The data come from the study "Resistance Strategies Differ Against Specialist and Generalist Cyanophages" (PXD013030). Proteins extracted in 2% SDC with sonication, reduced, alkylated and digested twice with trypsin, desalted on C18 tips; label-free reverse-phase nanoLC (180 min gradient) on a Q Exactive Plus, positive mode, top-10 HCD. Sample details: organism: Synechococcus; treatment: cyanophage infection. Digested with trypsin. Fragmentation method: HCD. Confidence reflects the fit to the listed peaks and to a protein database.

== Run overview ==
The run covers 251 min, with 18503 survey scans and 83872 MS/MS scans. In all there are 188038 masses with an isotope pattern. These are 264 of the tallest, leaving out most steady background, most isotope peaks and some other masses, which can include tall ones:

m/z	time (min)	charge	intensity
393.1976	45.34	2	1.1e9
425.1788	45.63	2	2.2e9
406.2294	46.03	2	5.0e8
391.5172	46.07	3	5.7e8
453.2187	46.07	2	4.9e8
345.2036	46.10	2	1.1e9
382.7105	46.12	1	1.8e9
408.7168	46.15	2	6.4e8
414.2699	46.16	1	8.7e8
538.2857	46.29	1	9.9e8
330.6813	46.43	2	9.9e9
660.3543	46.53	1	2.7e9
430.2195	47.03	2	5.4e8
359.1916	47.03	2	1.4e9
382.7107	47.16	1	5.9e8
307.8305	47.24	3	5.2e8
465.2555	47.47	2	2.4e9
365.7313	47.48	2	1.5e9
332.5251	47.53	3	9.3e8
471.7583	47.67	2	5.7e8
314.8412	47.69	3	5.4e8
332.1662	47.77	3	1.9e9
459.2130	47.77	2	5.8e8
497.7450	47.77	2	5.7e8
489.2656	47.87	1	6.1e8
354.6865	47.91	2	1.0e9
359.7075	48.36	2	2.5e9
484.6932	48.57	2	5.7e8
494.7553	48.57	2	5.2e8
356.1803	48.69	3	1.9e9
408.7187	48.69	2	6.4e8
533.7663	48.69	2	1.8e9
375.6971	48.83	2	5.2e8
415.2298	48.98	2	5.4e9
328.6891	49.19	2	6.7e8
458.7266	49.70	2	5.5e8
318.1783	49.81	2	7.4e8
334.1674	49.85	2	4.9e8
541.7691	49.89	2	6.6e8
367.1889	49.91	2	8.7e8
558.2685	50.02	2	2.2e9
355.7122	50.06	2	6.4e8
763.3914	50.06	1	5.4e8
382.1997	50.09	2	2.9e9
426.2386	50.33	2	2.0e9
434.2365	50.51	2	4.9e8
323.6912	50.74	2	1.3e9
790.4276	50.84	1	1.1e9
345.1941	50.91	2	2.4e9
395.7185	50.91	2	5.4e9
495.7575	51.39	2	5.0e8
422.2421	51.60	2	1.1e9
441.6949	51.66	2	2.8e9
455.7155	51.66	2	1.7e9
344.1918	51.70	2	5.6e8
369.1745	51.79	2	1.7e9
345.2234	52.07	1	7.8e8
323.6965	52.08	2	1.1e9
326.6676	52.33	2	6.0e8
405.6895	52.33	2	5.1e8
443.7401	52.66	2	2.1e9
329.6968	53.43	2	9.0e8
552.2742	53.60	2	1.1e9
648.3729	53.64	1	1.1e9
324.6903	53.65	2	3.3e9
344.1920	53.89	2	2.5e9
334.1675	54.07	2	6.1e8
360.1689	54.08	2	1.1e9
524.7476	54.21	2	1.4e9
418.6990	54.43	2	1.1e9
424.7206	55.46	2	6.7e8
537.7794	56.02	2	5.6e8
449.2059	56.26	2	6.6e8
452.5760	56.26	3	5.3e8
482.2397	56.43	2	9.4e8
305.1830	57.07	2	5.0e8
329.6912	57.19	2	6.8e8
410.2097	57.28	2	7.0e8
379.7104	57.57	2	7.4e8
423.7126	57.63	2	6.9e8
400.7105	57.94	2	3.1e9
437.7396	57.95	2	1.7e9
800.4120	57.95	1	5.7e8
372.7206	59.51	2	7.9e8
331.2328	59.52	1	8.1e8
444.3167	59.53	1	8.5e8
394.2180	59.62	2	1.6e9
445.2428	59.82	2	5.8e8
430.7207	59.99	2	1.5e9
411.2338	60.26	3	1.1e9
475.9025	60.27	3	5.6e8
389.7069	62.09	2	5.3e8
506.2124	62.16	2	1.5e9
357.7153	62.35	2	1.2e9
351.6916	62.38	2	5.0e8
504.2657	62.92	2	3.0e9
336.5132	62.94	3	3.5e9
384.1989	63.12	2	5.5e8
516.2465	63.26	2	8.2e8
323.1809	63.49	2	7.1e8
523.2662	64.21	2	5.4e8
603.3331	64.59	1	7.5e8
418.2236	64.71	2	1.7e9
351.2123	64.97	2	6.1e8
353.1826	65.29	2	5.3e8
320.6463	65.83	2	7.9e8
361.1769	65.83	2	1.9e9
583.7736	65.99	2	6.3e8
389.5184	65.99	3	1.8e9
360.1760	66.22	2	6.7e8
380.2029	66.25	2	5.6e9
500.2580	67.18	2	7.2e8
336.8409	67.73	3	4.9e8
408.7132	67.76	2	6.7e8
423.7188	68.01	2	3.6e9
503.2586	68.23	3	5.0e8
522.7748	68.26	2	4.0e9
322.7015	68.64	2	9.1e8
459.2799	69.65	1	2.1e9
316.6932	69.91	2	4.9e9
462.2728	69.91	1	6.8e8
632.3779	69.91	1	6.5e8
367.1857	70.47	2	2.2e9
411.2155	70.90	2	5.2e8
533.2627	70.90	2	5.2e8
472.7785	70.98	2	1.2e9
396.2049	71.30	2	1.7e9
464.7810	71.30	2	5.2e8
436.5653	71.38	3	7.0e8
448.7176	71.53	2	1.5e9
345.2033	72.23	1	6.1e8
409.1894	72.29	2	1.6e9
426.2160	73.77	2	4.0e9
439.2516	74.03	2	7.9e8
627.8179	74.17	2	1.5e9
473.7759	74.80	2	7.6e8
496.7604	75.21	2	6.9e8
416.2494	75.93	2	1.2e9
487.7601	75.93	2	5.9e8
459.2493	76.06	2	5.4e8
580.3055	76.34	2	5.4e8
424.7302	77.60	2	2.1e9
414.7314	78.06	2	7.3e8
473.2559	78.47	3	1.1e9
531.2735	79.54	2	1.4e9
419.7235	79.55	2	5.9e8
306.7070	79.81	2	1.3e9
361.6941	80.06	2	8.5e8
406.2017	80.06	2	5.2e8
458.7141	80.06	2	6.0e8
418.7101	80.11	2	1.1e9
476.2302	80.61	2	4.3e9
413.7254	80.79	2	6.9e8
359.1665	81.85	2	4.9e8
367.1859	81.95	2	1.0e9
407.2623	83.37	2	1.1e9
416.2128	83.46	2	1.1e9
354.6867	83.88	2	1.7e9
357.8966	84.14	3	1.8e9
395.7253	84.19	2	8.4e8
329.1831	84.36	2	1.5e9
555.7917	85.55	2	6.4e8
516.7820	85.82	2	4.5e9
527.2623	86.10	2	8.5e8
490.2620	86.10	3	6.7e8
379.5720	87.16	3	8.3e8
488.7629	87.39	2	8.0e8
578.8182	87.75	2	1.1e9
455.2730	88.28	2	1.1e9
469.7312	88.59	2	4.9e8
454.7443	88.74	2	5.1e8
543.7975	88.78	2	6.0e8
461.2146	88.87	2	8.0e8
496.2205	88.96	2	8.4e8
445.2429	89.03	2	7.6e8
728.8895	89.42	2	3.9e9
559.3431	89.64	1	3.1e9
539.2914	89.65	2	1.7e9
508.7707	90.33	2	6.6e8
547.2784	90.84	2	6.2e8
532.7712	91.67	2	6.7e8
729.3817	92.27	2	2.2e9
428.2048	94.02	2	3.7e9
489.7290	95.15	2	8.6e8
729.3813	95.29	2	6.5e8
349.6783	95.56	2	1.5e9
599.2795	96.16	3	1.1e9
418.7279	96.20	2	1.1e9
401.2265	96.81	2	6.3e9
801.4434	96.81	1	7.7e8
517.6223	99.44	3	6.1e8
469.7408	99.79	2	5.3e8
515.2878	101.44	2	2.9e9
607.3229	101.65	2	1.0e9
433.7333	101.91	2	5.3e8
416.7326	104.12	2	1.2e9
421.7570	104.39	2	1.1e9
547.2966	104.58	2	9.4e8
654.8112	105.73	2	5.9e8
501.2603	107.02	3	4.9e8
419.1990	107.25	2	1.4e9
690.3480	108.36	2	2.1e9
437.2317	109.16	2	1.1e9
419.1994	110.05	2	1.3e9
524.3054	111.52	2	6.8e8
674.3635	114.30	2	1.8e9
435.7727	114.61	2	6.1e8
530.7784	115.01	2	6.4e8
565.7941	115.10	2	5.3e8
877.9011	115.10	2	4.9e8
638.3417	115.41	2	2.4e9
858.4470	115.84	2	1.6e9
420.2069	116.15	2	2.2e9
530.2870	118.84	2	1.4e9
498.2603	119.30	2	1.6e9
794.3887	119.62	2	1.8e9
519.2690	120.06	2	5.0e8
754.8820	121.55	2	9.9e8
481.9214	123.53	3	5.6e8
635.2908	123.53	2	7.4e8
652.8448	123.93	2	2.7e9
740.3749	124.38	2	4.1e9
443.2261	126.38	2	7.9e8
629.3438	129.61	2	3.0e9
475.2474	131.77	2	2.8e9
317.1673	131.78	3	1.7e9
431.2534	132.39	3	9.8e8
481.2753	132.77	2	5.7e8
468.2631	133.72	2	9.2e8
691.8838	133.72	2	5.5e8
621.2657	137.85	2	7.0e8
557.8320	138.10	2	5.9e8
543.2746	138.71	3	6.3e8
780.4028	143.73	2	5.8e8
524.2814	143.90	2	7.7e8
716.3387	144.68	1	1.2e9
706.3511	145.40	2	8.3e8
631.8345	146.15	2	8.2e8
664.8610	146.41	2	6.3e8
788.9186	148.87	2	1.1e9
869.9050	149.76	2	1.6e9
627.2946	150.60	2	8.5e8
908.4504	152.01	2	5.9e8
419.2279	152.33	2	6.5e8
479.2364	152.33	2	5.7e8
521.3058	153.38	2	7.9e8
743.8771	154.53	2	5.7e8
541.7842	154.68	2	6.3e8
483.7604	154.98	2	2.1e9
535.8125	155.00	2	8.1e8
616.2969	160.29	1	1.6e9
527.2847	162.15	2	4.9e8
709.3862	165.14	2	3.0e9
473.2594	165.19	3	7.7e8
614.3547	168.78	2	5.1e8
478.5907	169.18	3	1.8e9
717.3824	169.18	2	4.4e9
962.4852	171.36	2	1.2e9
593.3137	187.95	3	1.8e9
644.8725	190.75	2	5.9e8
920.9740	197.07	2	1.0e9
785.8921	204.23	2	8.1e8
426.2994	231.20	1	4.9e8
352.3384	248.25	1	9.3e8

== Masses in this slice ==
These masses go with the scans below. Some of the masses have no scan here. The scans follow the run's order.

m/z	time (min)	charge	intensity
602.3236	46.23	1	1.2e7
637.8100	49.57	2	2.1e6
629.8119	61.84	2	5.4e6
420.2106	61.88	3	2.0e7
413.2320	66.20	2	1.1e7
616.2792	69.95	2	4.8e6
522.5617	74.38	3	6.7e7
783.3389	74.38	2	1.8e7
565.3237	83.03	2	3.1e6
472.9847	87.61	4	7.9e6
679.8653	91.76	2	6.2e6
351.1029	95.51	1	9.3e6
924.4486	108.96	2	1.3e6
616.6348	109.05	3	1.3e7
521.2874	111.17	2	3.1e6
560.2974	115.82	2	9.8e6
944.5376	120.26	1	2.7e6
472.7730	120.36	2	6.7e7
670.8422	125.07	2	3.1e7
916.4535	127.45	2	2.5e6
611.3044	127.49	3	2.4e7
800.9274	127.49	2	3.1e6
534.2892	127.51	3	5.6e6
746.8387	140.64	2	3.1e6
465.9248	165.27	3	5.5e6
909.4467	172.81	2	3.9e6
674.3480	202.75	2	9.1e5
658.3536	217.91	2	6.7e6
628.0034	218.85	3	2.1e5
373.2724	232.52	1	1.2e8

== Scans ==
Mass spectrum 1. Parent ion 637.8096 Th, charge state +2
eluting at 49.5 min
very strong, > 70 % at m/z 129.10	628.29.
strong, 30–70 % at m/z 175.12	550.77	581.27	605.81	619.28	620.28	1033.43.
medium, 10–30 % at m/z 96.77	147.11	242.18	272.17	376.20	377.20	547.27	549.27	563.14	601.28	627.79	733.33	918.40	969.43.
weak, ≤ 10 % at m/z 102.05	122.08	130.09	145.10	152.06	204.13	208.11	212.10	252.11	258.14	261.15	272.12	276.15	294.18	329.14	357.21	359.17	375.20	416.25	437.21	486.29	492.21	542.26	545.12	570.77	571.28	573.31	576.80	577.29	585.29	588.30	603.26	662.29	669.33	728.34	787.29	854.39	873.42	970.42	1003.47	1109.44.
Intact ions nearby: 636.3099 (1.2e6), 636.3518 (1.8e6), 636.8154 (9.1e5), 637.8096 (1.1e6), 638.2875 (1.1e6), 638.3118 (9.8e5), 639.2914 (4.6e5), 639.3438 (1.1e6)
Assignment: IKN(deam)GQADGM(ox)APR
Est. probability: 99%
Also possible: -
Matched peaks: 175.12 (y1) | 242.18 (b2) | 272.17 (y2) | 357.21 (b3) | 547.27 (y5) | 549.27 (y11-CH4SO++) | 581.27 (y11++) | 605.81 (parent-CH4SO++) | 662.29 (y6) | 669.33 (y7-CH4SO) | 728.34 (b7) | 733.33 (y7) | 918.40 (y9) | 969.43 (y10-CH4SO) | 1033.43 (y10)

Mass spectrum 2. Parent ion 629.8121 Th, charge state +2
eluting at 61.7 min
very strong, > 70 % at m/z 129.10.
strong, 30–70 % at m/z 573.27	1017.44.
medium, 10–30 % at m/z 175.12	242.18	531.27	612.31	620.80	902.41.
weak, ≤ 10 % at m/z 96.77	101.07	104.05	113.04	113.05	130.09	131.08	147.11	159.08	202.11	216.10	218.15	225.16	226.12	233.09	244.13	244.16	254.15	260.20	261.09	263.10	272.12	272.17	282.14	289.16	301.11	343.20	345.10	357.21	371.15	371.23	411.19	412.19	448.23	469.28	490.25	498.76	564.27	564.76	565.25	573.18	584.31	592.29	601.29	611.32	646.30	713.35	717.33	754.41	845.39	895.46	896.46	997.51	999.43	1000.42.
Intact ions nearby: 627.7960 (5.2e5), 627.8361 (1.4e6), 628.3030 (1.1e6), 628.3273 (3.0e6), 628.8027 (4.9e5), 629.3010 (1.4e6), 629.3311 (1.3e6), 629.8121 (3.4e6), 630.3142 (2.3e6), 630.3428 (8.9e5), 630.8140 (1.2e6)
Relative to scan 1, this peptide measures about 16.00 Da lighter. Shared peaks include that scan's b2, b3, y1 and y2. Shifted by that mass: scan 1's y5 to 531.27, y6 to 646.30, y7 to 717.33, y9 to 902.41, y10 to 1017.44.
Assignment: IKN(deam)GQADGMAPR
Est. probability: 99%
Also possible: -
Matched peaks: 101.07 (Q immonium) | 104.05 (M immonium) | 175.12 (y1) | 225.16 (b2-NH3) | 242.18 (b2) | 244.13 (internal-KN(deam)) | 272.17 (y2) | 301.11 (internal-N(deam)GQ) | 343.20 (y3) | 357.21 (b3) | 531.27 (y5) | 564.27 (y11-H2O++) | 564.76 (y11-NH3++) | 573.27 (y11++) | 620.80 (parent-H2O++) | 646.30 (y6) | 717.33 (y7) | 845.39 (y8) | 902.41 (y9) | 999.43 (y10-H2O) | 1000.42 (y10-NH3) | 1017.44 (y10)

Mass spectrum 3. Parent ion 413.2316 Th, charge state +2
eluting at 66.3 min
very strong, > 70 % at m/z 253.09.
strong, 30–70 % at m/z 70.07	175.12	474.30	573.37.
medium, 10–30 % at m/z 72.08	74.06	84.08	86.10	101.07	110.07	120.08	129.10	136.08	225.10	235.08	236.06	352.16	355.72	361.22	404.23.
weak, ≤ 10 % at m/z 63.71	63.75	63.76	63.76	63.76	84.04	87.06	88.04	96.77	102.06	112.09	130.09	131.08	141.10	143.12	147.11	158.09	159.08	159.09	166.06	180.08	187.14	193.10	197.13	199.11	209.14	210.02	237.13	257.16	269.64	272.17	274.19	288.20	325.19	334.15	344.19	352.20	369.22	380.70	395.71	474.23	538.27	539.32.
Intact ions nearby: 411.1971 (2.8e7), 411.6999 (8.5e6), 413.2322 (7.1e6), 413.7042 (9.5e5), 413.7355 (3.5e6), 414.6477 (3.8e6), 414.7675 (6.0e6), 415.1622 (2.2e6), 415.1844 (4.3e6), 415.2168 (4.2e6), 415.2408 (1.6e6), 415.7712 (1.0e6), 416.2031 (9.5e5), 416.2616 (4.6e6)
Assignment: DHVLSVR
Est. probability: 99%
Also possible: -
Matched peaks: 72.08 (V immonium) | 86.10 (L/I immonium) | 88.04 (a1) | 110.07 (H immonium) | 112.09 (R-NH3 immonium) | 158.09 (y1-NH3) | 175.12 (y1) | 209.14 (internal-HV-CO) | 225.10 (a2) | 235.08 (b2-H2O) | 237.13 (internal-HV) | 253.09 (b2) | 257.16 (y2-NH3) | 274.19 (y2) | 334.15 (b3-H2O) | 344.19 (y3-NH3) | 352.16 (b3) | 355.72 (y6++) | 361.22 (y3) | 404.23 (parent-H2O++) | 474.30 (y4) | 573.37 (y5)

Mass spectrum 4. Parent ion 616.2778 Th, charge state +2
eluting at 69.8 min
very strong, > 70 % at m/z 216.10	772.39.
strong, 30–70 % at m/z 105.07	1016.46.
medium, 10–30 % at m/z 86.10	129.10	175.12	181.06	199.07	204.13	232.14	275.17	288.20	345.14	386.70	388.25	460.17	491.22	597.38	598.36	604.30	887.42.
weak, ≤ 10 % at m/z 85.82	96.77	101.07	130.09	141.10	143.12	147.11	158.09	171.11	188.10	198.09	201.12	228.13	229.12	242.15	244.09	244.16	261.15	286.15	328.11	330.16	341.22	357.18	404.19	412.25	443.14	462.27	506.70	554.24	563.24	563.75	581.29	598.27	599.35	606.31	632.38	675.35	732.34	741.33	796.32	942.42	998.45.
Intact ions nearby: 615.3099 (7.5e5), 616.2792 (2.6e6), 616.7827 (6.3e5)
Assignment: SQEDPALSGDGR
Est. probability: 99%
Also possible: -
Matched peaks: 86.10 (L/I immonium) | 101.07 (Q immonium) | 158.09 (y1-NH3) | 175.12 (y1) | 188.10 (a2) | 198.09 (b2-H2O) | 199.07 (b2-NH3) | 201.12 (internal-LS) | 216.10 (b2) | 232.14 (y2) | 328.11 (b3-NH3) | 345.14 (b3) | 386.70 (y8++) | 404.19 (y4) | 443.14 (b4-NH3) | 460.17 (b4) | 491.22 (y5) | 604.30 (y6) | 675.35 (y7) | 772.39 (y8) | 887.42 (y9) | 998.45 (y10-H2O) | 1016.46 (y10)

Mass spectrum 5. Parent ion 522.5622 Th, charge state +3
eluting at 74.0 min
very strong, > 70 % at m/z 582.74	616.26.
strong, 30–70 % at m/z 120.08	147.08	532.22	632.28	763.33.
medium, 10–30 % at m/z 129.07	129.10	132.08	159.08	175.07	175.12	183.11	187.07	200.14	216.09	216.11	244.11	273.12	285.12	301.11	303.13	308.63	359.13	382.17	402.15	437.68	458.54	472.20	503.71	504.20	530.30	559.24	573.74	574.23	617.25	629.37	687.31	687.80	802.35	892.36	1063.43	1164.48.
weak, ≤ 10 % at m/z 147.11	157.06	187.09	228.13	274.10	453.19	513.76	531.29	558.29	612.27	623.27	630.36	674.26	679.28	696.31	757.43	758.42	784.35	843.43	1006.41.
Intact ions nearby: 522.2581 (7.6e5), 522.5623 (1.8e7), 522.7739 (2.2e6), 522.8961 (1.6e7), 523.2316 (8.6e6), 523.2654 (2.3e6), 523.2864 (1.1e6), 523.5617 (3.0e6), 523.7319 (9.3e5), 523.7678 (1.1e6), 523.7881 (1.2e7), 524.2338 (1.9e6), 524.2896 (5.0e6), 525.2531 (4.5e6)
Assignment: SSQVTGNEFGSC(cam)HR
Est. probability: 99%
Also possible: -
Matched peaks: 120.08 (F immonium) | 147.08 (a2) | 157.06 (b2-H2O) | 159.08 (internal-TG) | 175.07 (b2) | 175.12 (y1) | 200.14 (internal-QV-CO) | 228.13 (internal-QV) | 273.12 (internal-TGN) | 285.12 (b3-H2O) | 301.11 (internal-GNE) | 303.13 (b3) | 308.63 (y5++) | 382.17 (y6++) | 437.68 (y7-H2O++) | 472.20 (y3) | 503.71 (y8++) | 532.22 (y9++) | 559.24 (y4) | 573.74 (y10-H2O++) | 574.23 (y10-NH3++) | 582.74 (y10++) | 616.26 (y5) | 623.27 (y11-H2O++) | 632.28 (y11++) | 687.80 (y12-NH3++) | 696.31 (y12++) | 763.33 (y6) | 892.36 (y7) | 1006.41 (y8) | 1063.43 (y9) | 1164.48 (y10)

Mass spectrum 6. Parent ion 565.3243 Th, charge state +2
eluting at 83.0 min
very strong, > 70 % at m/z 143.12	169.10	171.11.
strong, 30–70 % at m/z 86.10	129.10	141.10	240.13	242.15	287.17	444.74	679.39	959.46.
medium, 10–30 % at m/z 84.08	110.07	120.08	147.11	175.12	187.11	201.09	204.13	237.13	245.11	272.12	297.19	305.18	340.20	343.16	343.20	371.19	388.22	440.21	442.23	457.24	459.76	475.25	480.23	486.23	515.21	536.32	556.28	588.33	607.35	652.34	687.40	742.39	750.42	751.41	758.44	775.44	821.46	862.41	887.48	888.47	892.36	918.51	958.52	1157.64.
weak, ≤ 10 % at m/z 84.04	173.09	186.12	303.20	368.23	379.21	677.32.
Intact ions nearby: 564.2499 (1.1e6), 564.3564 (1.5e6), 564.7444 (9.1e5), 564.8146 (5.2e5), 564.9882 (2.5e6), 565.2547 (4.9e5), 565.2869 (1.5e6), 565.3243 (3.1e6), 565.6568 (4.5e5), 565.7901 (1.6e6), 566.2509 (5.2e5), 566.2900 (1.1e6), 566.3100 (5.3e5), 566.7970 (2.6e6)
Assignment: no reliable match

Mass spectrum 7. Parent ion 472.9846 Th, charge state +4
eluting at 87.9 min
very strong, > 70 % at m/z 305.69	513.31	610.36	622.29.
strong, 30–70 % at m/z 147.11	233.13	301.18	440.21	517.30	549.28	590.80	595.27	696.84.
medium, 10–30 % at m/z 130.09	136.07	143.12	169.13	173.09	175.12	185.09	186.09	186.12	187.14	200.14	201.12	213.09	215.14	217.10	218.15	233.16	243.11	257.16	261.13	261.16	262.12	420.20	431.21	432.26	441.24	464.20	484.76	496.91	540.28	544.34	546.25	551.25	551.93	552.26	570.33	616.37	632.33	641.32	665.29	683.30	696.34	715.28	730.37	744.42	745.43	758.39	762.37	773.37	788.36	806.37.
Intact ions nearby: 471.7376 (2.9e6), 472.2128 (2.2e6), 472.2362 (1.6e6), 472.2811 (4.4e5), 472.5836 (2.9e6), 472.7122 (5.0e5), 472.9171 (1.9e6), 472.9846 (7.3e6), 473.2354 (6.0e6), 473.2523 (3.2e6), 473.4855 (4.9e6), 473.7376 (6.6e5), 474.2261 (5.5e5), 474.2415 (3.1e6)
Assignment: (cam)-IFNQMTESHQVGELAK
Est. probability: 40%
Also possible: IFNQM(cam)TESHQVGELAK 25%
The doubt is over which residue is modified.
Matched peaks under the best match: 130.09 (y1-NH3) | 143.12 (a1) | 147.11 (y1) | 200.14 (y2-H2O) | 201.12 (y2-NH3) | 218.15 (y2) | 441.24 (y8++) | 484.76 (y9++) | 517.30 (y5) | 540.28 (y10-H2O++) | 549.28 (y10++) | 590.80 (y11-H2O++) | 616.37 (y6) | 744.42 (y7)

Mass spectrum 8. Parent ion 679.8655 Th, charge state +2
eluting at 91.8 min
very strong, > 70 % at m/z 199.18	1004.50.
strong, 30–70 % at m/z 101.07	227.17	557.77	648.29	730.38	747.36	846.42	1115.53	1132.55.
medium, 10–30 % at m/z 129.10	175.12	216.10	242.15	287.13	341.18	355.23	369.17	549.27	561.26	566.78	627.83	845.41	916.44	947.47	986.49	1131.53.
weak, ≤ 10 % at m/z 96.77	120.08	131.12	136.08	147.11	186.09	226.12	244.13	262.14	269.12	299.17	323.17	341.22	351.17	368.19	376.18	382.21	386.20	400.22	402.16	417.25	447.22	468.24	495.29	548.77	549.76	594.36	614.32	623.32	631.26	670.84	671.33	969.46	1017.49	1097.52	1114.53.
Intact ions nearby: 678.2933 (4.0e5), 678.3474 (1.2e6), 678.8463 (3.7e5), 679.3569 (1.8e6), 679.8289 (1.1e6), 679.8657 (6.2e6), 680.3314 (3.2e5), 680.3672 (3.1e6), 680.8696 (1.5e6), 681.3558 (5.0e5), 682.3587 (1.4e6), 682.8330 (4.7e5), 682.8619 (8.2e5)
Assignment: IQGLSLSLE(cam)ADR
Est. probability: 20%
Also possible: IQGLSLSLEAD(cam)R 20%
The doubt is over which residue is modified.
Matched peaks under the best match: 101.07 (Q immonium) | 175.12 (y1) | 242.15 (b2) | 299.17 (b3) | 594.36 (b6-H2O) | 614.32 (y11-H2O++) | 623.32 (y11++) | 747.36 (y6) | 947.47 (y8)

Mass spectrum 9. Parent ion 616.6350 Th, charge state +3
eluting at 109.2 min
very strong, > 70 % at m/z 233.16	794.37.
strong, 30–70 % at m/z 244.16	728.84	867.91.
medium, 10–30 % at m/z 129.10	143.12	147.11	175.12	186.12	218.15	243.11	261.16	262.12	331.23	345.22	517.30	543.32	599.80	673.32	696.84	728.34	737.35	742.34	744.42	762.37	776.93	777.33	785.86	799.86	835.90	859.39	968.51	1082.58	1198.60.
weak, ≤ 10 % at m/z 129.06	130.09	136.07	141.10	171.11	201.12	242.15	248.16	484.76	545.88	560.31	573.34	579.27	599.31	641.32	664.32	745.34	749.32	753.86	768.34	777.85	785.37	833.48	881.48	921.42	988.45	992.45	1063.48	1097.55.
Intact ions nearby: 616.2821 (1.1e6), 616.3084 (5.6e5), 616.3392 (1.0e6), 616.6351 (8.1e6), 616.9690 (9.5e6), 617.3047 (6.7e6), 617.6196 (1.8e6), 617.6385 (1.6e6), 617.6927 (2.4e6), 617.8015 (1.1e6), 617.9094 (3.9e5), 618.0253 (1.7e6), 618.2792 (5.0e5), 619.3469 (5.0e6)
Assignment: IFNQM(ox)TESHQVGELAK
Est. probability: 99%
Also possible: -
Matched peaks: 129.10 (y1-H2O) | 130.09 (y1-NH3) | 147.11 (y1) | 201.12 (y2-NH3) | 218.15 (y2) | 233.16 (a2) | 243.11 (internal-NQ) | 261.16 (b2) | 262.12 (internal-FN) | 331.23 (y3) | 484.76 (y9++) | 517.30 (y5) | 599.80 (y11++) | 641.32 (y12-CH4SO++) | 664.32 (y12-H2O++) | 673.32 (y12++) | 728.34 (y13-H2O++) | 728.84 (y13-NH3++) | 737.35 (y13++) | 744.42 (y7) | 762.37 (y14-CH4SO++) | 785.37 (y14-H2O++) | 785.86 (y14-NH3++) | 794.37 (y14++) | 835.90 (y15-CH4SO++) | 859.39 (y15-NH3++) | 867.91 (y15++) | 881.48 (y8) | 968.51 (y9) | 1097.55 (y10) | 1198.60 (y11)

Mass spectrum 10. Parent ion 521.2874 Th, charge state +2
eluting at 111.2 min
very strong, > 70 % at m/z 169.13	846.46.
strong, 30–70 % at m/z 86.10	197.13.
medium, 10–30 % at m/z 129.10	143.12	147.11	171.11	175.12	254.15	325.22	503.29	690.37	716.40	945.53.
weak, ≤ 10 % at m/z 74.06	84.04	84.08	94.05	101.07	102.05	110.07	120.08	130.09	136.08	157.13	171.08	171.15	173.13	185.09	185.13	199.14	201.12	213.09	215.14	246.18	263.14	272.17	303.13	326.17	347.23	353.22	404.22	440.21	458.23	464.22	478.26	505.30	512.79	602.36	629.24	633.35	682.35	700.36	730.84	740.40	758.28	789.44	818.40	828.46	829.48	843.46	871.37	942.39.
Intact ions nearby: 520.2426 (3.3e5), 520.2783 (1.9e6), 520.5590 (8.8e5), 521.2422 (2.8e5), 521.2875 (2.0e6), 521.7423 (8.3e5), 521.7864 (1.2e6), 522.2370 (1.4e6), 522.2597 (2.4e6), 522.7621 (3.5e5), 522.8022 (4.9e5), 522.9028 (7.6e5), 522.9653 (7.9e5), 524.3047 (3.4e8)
Assignment: DPLNVVQTR
Est. probability: 99%
Also possible: -
Matched peaks: 74.06 (T immonium) | 84.04 (Q-NH3 immonium) | 86.10 (L/I immonium) | 101.07 (Q immonium) | 175.12 (y1) | 185.09 (a2) | 213.09 (b2) | 326.17 (b3) | 404.22 (y3) | 440.21 (b4) | 503.29 (y4) | 602.36 (y5) | 716.40 (y6) | 829.48 (y7)

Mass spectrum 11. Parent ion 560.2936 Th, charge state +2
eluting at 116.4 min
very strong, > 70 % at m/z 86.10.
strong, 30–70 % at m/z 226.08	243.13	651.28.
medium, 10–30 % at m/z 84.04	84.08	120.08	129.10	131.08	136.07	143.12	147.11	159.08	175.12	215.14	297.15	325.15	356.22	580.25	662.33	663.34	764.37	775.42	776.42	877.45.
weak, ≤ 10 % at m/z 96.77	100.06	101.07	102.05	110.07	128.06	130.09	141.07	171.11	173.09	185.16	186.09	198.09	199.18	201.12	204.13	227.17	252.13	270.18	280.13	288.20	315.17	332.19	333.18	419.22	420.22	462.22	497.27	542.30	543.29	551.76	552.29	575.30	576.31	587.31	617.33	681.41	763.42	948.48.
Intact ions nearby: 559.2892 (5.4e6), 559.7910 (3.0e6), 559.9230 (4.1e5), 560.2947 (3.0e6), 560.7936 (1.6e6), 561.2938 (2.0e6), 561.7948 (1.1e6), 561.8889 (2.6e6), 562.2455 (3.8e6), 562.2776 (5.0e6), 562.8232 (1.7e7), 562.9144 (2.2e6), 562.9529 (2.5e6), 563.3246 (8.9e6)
Assignment: IEILAC(cam)GTSR
Est. probability: 99%
Also possible: -
Matched peaks: 84.04 (E-H2O immonium) | 86.10 (L/I immonium) | 102.05 (E immonium) | 175.12 (y1) | 215.14 (a2) | 243.13 (b2) | 356.22 (b3) | 420.22 (y4) | 580.25 (y5) | 651.28 (y6) | 764.37 (y7) | 877.45 (y8)

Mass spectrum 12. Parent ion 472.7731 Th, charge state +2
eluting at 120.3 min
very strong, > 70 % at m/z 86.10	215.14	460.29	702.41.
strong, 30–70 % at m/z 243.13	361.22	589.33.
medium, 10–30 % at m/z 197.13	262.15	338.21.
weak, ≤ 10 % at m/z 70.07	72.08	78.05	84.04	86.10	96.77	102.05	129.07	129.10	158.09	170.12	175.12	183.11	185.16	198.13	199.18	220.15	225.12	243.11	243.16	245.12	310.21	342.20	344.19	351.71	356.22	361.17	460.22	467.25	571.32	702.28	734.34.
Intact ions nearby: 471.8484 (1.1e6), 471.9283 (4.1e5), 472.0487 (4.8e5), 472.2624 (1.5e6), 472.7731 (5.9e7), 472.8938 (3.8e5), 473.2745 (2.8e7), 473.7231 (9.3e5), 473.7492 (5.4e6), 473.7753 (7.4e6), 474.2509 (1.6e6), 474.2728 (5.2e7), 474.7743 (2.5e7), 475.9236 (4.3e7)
Assignment: EILEVVSR
Est. probability: 99%
Also possible: -
Matched peaks: 72.08 (V immonium) | 84.04 (E-H2O immonium) | 86.10 (L/I immonium) | 102.05 (a1) | 158.09 (y1-NH3) | 175.12 (y1) | 215.14 (a2) | 225.12 (b2-H2O) | 243.13 (b2) | 245.12 (y2-NH3) | 262.15 (y2) | 338.21 (b3-H2O) | 342.20 (internal-LEV) | 344.19 (y3-NH3) | 351.71 (y6++) | 356.22 (b3) | 361.22 (y3) | 460.29 (y4) | 467.25 (b4-H2O) | 571.32 (y5-H2O) | 589.33 (y5) | 702.41 (y6)

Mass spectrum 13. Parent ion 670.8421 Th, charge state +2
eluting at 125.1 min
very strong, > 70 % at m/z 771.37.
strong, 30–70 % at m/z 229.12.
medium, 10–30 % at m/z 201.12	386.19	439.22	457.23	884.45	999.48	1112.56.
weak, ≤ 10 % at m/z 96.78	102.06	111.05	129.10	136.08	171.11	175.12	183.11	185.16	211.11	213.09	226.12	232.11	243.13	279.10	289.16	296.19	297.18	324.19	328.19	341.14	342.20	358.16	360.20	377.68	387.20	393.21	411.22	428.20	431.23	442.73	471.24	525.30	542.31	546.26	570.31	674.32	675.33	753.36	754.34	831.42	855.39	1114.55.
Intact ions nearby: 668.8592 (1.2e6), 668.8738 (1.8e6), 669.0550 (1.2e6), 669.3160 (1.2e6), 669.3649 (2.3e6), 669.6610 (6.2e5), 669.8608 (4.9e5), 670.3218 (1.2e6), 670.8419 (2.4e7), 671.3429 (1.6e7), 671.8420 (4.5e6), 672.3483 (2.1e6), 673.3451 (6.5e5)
Assignment: EVIDLPQDAANR
Est. probability: 99%
Also possible: -
Matched peaks: 102.06 (a1) | 175.12 (y1) | 201.12 (a2) | 211.11 (b2-H2O) | 226.12 (internal-PQ) | 229.12 (b2) | 289.16 (y2) | 324.19 (b3-H2O) | 328.19 (internal-VID) | 341.14 (internal-PQD) | 342.20 (b3) | 360.20 (y3) | 377.68 (y7-NH3++) | 386.19 (y7++) | 431.23 (y4) | 439.22 (b4-H2O) | 442.73 (y8++) | 457.23 (b4) | 542.31 (a5) | 546.26 (y5) | 570.31 (b5) | 674.32 (y6) | 753.36 (y7-H2O) | 754.34 (y7-NH3) | 771.37 (y7) | 884.45 (y8) | 999.48 (y9) | 1112.56 (y10)

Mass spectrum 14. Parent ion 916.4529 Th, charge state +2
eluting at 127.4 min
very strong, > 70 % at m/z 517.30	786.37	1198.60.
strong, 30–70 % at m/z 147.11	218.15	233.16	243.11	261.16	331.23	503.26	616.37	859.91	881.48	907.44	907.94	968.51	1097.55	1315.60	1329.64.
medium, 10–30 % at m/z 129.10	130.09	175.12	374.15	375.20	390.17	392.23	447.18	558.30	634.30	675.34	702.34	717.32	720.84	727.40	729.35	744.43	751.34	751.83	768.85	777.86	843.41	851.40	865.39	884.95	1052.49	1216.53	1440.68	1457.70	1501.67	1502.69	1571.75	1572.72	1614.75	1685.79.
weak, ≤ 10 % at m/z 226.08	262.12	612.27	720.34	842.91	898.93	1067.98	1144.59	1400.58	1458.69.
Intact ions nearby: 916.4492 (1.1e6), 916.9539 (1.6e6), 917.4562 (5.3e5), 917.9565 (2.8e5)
Relative to scan 9, this peptide measures about 15.99 Da lighter. Recurring here: that scan's y2, y3, y5, y7, y8, y9, y10 and y11. Moved by the same mass, divided by the ion's charge: scan 9's y13++ to 729.35, y14++ to 786.37, y15++ to 859.91.
Assignment: IFNQMTESHQVGELAK
Est. probability: 99%
Also possible: -
Matched peaks: 129.10 (y1-H2O) | 130.09 (y1-NH3) | 147.11 (y1) | 218.15 (y2) | 233.16 (a2) | 243.11 (internal-NQ) | 261.16 (b2) | 262.12 (internal-FN) | 331.23 (y3) | 374.15 (internal-NQM) | 375.20 (b3) | 390.17 (internal-FNQ) | 503.26 (b4) | 517.30 (y5) | 616.37 (y6) | 634.30 (b5) | 720.34 (y13-H2O++) | 720.84 (y13-NH3++) | 727.40 (y7-NH3) | 729.35 (y13++) | 744.43 (y7) | 751.34 (b13++) | 777.86 (y14-NH3++) | 786.37 (y14++) | 851.40 (y15-NH3++) | 859.91 (y15++) | 881.48 (y8) | 907.44 (parent-H2O++) | 907.94 (parent-NH3++) | 968.51 (y9) | 1097.55 (y10) | 1198.60 (y11) | 1216.53 (b10) | 1315.60 (b11) | 1329.64 (y12) | 1440.68 (y13-NH3) | 1457.70 (y13) | 1501.67 (b13) | 1571.75 (y14) | 1614.75 (b14) | 1685.79 (b15)

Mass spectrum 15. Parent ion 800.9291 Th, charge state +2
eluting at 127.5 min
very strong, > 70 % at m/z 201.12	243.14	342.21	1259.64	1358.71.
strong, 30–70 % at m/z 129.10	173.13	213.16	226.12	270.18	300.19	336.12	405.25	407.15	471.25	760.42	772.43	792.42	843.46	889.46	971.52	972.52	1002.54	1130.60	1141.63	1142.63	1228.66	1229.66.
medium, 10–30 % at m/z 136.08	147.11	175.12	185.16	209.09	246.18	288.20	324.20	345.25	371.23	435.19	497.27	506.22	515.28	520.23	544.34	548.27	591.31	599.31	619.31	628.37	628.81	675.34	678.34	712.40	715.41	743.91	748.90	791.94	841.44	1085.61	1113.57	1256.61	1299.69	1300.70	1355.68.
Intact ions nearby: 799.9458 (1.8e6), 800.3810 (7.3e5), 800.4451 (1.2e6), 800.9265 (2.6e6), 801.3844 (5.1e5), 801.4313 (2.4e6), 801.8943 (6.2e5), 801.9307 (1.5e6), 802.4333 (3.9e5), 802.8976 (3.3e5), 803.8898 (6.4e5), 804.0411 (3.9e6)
Assignment: NKVEQLESEAQVVK
Est. probability: 99%
Also possible: -
Matched peaks: 129.10 (y1-H2O) | 147.11 (y1) | 226.12 (b2-NH3) | 243.14 (b2) | 246.18 (y2) | 324.20 (b3-H2O) | 342.21 (b3) | 345.25 (y3) | 471.25 (b4) | 544.34 (y5) | 599.31 (b5) | 628.81 (b11++) | 678.34 (b12++) | 712.40 (b6) | 743.91 (y13++) | 760.42 (y7) | 792.42 (parent-NH3++) | 841.44 (b7) | 889.46 (y8) | 1002.54 (y9) | 1113.57 (y10-NH3) | 1130.60 (y10) | 1256.61 (b11) | 1259.64 (y11) | 1355.68 (b12) | 1358.71 (y12)

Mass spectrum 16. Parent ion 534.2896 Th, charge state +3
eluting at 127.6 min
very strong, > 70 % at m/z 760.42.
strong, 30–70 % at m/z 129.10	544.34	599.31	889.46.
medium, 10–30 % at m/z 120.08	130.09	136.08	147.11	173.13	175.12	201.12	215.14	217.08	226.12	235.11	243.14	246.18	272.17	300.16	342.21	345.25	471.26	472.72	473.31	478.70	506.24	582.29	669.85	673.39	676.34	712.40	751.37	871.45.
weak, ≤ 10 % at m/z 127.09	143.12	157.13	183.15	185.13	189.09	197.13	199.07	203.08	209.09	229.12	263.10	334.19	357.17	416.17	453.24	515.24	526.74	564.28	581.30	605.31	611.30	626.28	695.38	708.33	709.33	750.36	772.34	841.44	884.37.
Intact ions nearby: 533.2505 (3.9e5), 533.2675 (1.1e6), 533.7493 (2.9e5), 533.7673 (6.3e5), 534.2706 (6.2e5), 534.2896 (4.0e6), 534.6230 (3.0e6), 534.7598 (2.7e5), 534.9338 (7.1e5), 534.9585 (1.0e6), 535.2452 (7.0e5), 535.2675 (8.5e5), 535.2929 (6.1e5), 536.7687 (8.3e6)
Same neutral mass as scan 15, in a different charge state and at about the same time. Shared peaks include that scan's b6, b7, y1, y2, y3, y5, y7 and y8.
Assignment: NKVEQLESEAQVVK
Est. probability: 99%
Also possible: -
Matched peaks: 129.10 (y1-H2O) | 130.09 (y1-NH3) | 147.11 (y1) | 173.13 (y3++) | 189.09 (internal-ES-CO) | 199.07 (internal-ES-H2O) | 201.12 (internal-VE-CO) | 217.08 (internal-ES) | 226.12 (b2-NH3) | 229.12 (internal-VE) | 243.14 (b2) | 246.18 (y2) | 300.16 (b5++) | 342.21 (b3) | 345.25 (y3) | 416.17 (internal-SEAQ) | 453.24 (b4-H2O) | 471.26 (b4) | 473.31 (y4) | 544.34 (y5) | 581.30 (b5-H2O) | 582.29 (b5-NH3) | 599.31 (b5) | 673.39 (y6) | 695.38 (b6-NH3) | 712.40 (b6) | 760.42 (y7) | 841.44 (b7) | 871.45 (y8-H2O) | 889.46 (y8)

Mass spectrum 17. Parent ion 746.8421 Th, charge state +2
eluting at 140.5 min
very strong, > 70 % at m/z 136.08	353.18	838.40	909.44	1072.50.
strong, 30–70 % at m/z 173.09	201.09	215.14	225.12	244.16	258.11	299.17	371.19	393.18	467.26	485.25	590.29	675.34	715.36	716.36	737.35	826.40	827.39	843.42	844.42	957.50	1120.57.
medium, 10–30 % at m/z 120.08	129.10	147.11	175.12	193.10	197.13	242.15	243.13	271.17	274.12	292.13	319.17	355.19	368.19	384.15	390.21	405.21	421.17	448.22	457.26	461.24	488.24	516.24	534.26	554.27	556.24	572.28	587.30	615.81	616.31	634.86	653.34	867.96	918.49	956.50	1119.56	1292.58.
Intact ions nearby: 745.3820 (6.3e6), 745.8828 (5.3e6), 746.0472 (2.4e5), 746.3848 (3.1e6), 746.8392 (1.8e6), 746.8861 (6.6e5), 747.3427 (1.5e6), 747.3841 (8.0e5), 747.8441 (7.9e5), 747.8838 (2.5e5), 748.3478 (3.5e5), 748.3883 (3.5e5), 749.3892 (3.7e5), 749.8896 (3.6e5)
Assignment: AEGYYATFEAAGSR
Est. probability: 90%
Also possible: -
Matched peaks: 120.08 (F immonium) | 136.08 (Y immonium) | 173.09 (a2) | 175.12 (y1) | 201.09 (b2) | 258.11 (b3) | 319.17 (y3) | 384.15 (internal-GYY) | 390.21 (y4) | 393.18 (a4) | 421.17 (b4) | 461.24 (y5) | 572.28 (y6-H2O) | 590.29 (y6) | 737.35 (y7) | 838.40 (y8) | 909.44 (y9) | 1072.50 (y10) | 1292.58 (y12)
Probable co-eluting peptide: ELQYLQGAVDEPK/2 at m/z 745.38, with 147.11 (y1) | 243.13 (b2) | 244.16 (y2) | 371.19 (b3) | 488.24 (y4) | 534.26 (b4) | 587.30 (y5) | 715.36 (y7) | 843.42 (y8) | 956.50 (y9) | 1119.56 (y10)

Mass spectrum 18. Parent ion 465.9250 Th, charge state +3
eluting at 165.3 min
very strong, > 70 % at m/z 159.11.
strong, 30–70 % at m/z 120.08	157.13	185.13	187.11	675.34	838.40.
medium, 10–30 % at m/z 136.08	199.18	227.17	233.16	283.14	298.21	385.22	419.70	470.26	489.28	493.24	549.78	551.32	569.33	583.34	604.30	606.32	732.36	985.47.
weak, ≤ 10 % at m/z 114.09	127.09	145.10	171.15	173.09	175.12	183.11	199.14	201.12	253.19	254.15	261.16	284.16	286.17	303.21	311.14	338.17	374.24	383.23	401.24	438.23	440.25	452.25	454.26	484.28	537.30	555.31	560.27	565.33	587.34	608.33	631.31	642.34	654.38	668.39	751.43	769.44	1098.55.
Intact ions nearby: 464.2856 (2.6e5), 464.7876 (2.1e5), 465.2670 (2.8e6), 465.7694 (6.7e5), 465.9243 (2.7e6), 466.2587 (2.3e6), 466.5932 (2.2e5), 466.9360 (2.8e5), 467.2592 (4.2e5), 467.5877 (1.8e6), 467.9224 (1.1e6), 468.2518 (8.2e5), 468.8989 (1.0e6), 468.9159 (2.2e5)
Assignment: LALLFYADGEKR
Est. probability: 99%
Also possible: -
Matched peaks: 120.08 (F immonium) | 136.08 (Y immonium) | 157.13 (a2) | 175.12 (y1) | 185.13 (b2) | 199.18 (internal-LL-CO) | 227.17 (internal-LL) | 233.16 (internal-LF-CO) | 261.16 (internal-LF) | 283.14 (internal-FY-CO) | 298.21 (b3) | 303.21 (y2) | 311.14 (internal-FY) | 338.17 (y6++) | 374.24 (internal-LLF) | 419.70 (y7++) | 489.28 (y4) | 493.24 (y8++) | 537.30 (internal-LLFY) | 549.78 (y9++) | 604.30 (y5) | 606.32 (y10++) | 675.34 (y6) | 838.40 (y7) | 985.47 (y8) | 1098.55 (y9)

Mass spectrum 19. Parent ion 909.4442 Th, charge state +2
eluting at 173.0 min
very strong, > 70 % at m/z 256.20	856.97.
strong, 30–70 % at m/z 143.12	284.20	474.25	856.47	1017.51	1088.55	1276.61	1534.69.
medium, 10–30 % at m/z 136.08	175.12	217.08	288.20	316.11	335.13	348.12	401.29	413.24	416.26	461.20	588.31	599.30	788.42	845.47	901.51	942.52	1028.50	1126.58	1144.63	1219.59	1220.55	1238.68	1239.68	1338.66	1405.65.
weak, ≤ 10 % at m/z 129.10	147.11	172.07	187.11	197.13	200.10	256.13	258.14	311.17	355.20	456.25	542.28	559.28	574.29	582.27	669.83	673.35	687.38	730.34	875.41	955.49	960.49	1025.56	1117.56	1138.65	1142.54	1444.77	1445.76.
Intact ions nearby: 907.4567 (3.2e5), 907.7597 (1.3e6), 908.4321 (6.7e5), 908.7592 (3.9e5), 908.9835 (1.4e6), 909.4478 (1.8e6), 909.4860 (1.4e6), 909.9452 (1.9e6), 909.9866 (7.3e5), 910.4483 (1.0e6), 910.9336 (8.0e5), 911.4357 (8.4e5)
Assignment: (cam)-LLEEGMAGDNC(cam)GLLLR
Est. probability: 55%
Also possible: -
Matched peaks: 143.12 (a1) | 175.12 (y1) | 256.20 (a2) | 284.20 (b2) | 288.20 (y2) | 316.11 (internal-EEG) | 401.29 (y3) | 413.24 (b3) | 542.28 (b4) | 599.30 (b5) | 730.34 (b6) | 845.47 (y7) | 960.49 (y8) | 1017.51 (y9) | 1088.55 (y10) | 1219.59 (y11) | 1276.61 (y12) | 1405.65 (y13) | 1534.69 (y14)

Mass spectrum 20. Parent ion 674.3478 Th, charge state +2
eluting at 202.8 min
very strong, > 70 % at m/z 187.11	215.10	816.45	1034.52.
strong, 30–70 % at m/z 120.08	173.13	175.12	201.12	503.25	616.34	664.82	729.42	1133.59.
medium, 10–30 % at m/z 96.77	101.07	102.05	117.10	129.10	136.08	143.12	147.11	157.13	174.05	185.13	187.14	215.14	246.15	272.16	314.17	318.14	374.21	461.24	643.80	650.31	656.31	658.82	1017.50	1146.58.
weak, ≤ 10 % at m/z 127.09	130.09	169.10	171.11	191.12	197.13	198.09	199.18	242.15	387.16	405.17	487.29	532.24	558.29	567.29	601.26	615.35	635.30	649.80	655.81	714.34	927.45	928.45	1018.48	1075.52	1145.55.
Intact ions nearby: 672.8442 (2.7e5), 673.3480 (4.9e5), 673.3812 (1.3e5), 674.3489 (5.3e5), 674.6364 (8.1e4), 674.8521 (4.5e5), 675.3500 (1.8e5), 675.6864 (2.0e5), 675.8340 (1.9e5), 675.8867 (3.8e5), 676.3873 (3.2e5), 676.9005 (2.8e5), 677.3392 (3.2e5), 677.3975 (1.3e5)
Assignment: DVVW(diox)SLLEQAR
Est. probability: 90%
Also possible: -
Matched peaks: 101.07 (Q immonium) | 102.05 (E immonium) | 173.13 (internal-SL-CO) | 175.12 (y1) | 187.11 (a2) | 201.12 (internal-SL) | 215.10 (b2) | 246.15 (y2) | 314.17 (b3) | 318.14 (internal-VW(diox)) | 374.21 (y3) | 387.16 (internal-VW(diox)S-H2O) | 405.17 (internal-VW(diox)S) | 503.25 (y4) | 532.24 (b4) | 558.29 (y9-H2O++) | 567.29 (y9++) | 601.26 (b5-H2O) | 616.34 (y5) | 714.34 (b6-H2O) | 729.42 (y6) | 816.45 (y7) | 1017.50 (y8-NH3) | 1034.52 (y8) | 1133.59 (y9)

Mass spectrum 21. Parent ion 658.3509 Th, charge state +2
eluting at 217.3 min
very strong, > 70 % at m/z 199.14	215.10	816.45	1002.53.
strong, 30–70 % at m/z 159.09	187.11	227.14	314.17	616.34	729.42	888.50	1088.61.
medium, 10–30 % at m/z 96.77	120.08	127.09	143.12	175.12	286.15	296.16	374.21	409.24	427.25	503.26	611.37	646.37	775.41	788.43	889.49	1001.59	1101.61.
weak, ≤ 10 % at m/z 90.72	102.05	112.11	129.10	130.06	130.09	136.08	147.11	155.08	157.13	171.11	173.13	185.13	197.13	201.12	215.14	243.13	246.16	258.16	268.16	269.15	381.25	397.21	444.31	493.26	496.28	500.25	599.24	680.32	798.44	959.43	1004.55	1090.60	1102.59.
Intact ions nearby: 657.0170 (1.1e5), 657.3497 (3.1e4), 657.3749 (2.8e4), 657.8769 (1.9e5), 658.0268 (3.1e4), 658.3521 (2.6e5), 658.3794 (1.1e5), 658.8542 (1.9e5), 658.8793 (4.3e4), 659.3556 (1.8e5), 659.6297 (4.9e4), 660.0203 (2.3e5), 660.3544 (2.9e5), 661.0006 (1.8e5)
Compared with scan 20, this peptide measures about 31.99 Da lighter. Recurring here: that scan's b3, y1, y2, y3, y4, y5, y6 and y7. Shifted by that mass: scan 20's b4 to 500.25, y8 to 1002.53, y9 to 1101.61.
Assignment: DVVWSLLEQAR
Est. probability: 99%
Also possible: -
Matched peaks: 102.05 (E immonium) | 159.09 (W immonium) | 173.13 (internal-SL-CO) | 175.12 (y1) | 187.11 (a2) | 199.14 (internal-VV) | 201.12 (internal-SL) | 215.10 (b2) | 215.14 (internal-LE-CO) | 243.13 (internal-LE) | 246.16 (y2) | 258.16 (internal-VW-CO) | 286.15 (internal-VW) | 296.16 (b3-H2O) | 314.17 (b3) | 374.21 (y3) | 493.26 (y8-NH3++) | 500.25 (b4) | 503.26 (y4) | 616.34 (y5) | 729.42 (y6) | 798.44 (y7-H2O) | 816.45 (y7) | 1002.53 (y8) | 1101.61 (y9)

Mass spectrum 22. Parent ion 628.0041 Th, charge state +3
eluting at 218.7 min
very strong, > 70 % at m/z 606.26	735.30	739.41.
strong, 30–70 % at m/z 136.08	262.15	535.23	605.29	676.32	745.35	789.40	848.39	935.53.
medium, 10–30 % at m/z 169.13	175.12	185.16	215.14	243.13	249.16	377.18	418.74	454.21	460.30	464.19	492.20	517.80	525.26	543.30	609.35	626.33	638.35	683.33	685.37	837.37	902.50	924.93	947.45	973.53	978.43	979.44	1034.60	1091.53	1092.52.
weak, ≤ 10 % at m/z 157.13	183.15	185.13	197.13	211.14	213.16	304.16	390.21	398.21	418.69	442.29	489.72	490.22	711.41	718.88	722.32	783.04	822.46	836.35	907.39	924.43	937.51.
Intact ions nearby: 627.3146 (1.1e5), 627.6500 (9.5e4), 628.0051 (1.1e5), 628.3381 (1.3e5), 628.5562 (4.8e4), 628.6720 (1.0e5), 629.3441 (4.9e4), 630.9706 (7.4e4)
Assignment: IHFLDIPVVIEAAC(cam)ER
Est. probability: 90%
Also possible: -
Matched peaks: 169.13 (internal-PV-CO) | 175.12 (y1) | 183.15 (internal-IP-CO) | 185.16 (internal-VI-CO) | 197.13 (internal-PV) | 211.14 (internal-IP) | 213.16 (internal-VI) | 215.14 (internal-IE-CO) | 243.13 (internal-IE) | 304.16 (y2) | 398.21 (b3) | 418.74 (b7++) | 464.19 (y3) | 517.80 (b9++) | 535.23 (y4) | 606.26 (y5) | 609.35 (internal-PVVIEA) | 626.33 (b5) | 711.41 (a6) | 735.30 (y6) | 739.41 (b6) | 848.39 (y7) | 935.53 (b8) | 947.45 (y8) | 1034.60 (b9)
Probable co-eluting peptide: HPDSWVNAALIAIDDSR/3 at m/z 627.31, with 262.15 (y2) | 377.18 (y3) | 492.20 (y4) | 605.29 (y5) | 676.32 (y6) | 722.32 (b6) | 789.40 (y7) | 973.53 (y9) | 978.43 (b9) | 1091.53 (b10)

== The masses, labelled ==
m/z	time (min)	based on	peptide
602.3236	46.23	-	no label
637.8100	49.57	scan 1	IKN(deam)GQADGM(ox)APR
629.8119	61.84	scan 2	IKN(deam)GQADGMAPR
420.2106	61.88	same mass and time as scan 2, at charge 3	IKN(deam)GQADGMAPR
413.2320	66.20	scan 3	DHVLSVR
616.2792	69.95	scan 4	SQEDPALSGDGR
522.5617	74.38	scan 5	SSQVTGNEFGSC(cam)HR
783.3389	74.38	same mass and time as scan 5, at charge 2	SSQVTGNEFGSC(cam)HR
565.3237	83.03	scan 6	no label
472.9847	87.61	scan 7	(cam)-IFNQMTESHQVGELAK (only a guess)
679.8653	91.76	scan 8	IQGLSLSLE(cam)ADR (only a guess)
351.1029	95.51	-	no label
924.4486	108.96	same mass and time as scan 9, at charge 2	IFNQM(ox)TESHQVGELAK
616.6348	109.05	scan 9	IFNQM(ox)TESHQVGELAK
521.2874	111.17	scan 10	DPLNVVQTR
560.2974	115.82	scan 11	IEILAC(cam)GTSR
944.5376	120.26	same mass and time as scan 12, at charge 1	EILEVVSR
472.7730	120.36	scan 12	EILEVVSR
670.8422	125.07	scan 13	EVIDLPQDAANR
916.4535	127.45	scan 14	IFNQMTESHQVGELAK
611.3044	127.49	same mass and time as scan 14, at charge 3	IFNQMTESHQVGELAK
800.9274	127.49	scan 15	NKVEQLESEAQVVK
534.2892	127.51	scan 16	NKVEQLESEAQVVK
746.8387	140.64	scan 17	AEGYYATFEAAGSR
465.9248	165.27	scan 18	LALLFYADGEKR
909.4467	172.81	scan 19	(cam)-LLEEGMAGDNC(cam)GLLLR (uncertain)
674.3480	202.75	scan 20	DVVW(diox)SLLEQAR
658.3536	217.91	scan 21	DVVWSLLEQAR
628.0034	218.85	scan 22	IHFLDIPVVIEAAC(cam)ER
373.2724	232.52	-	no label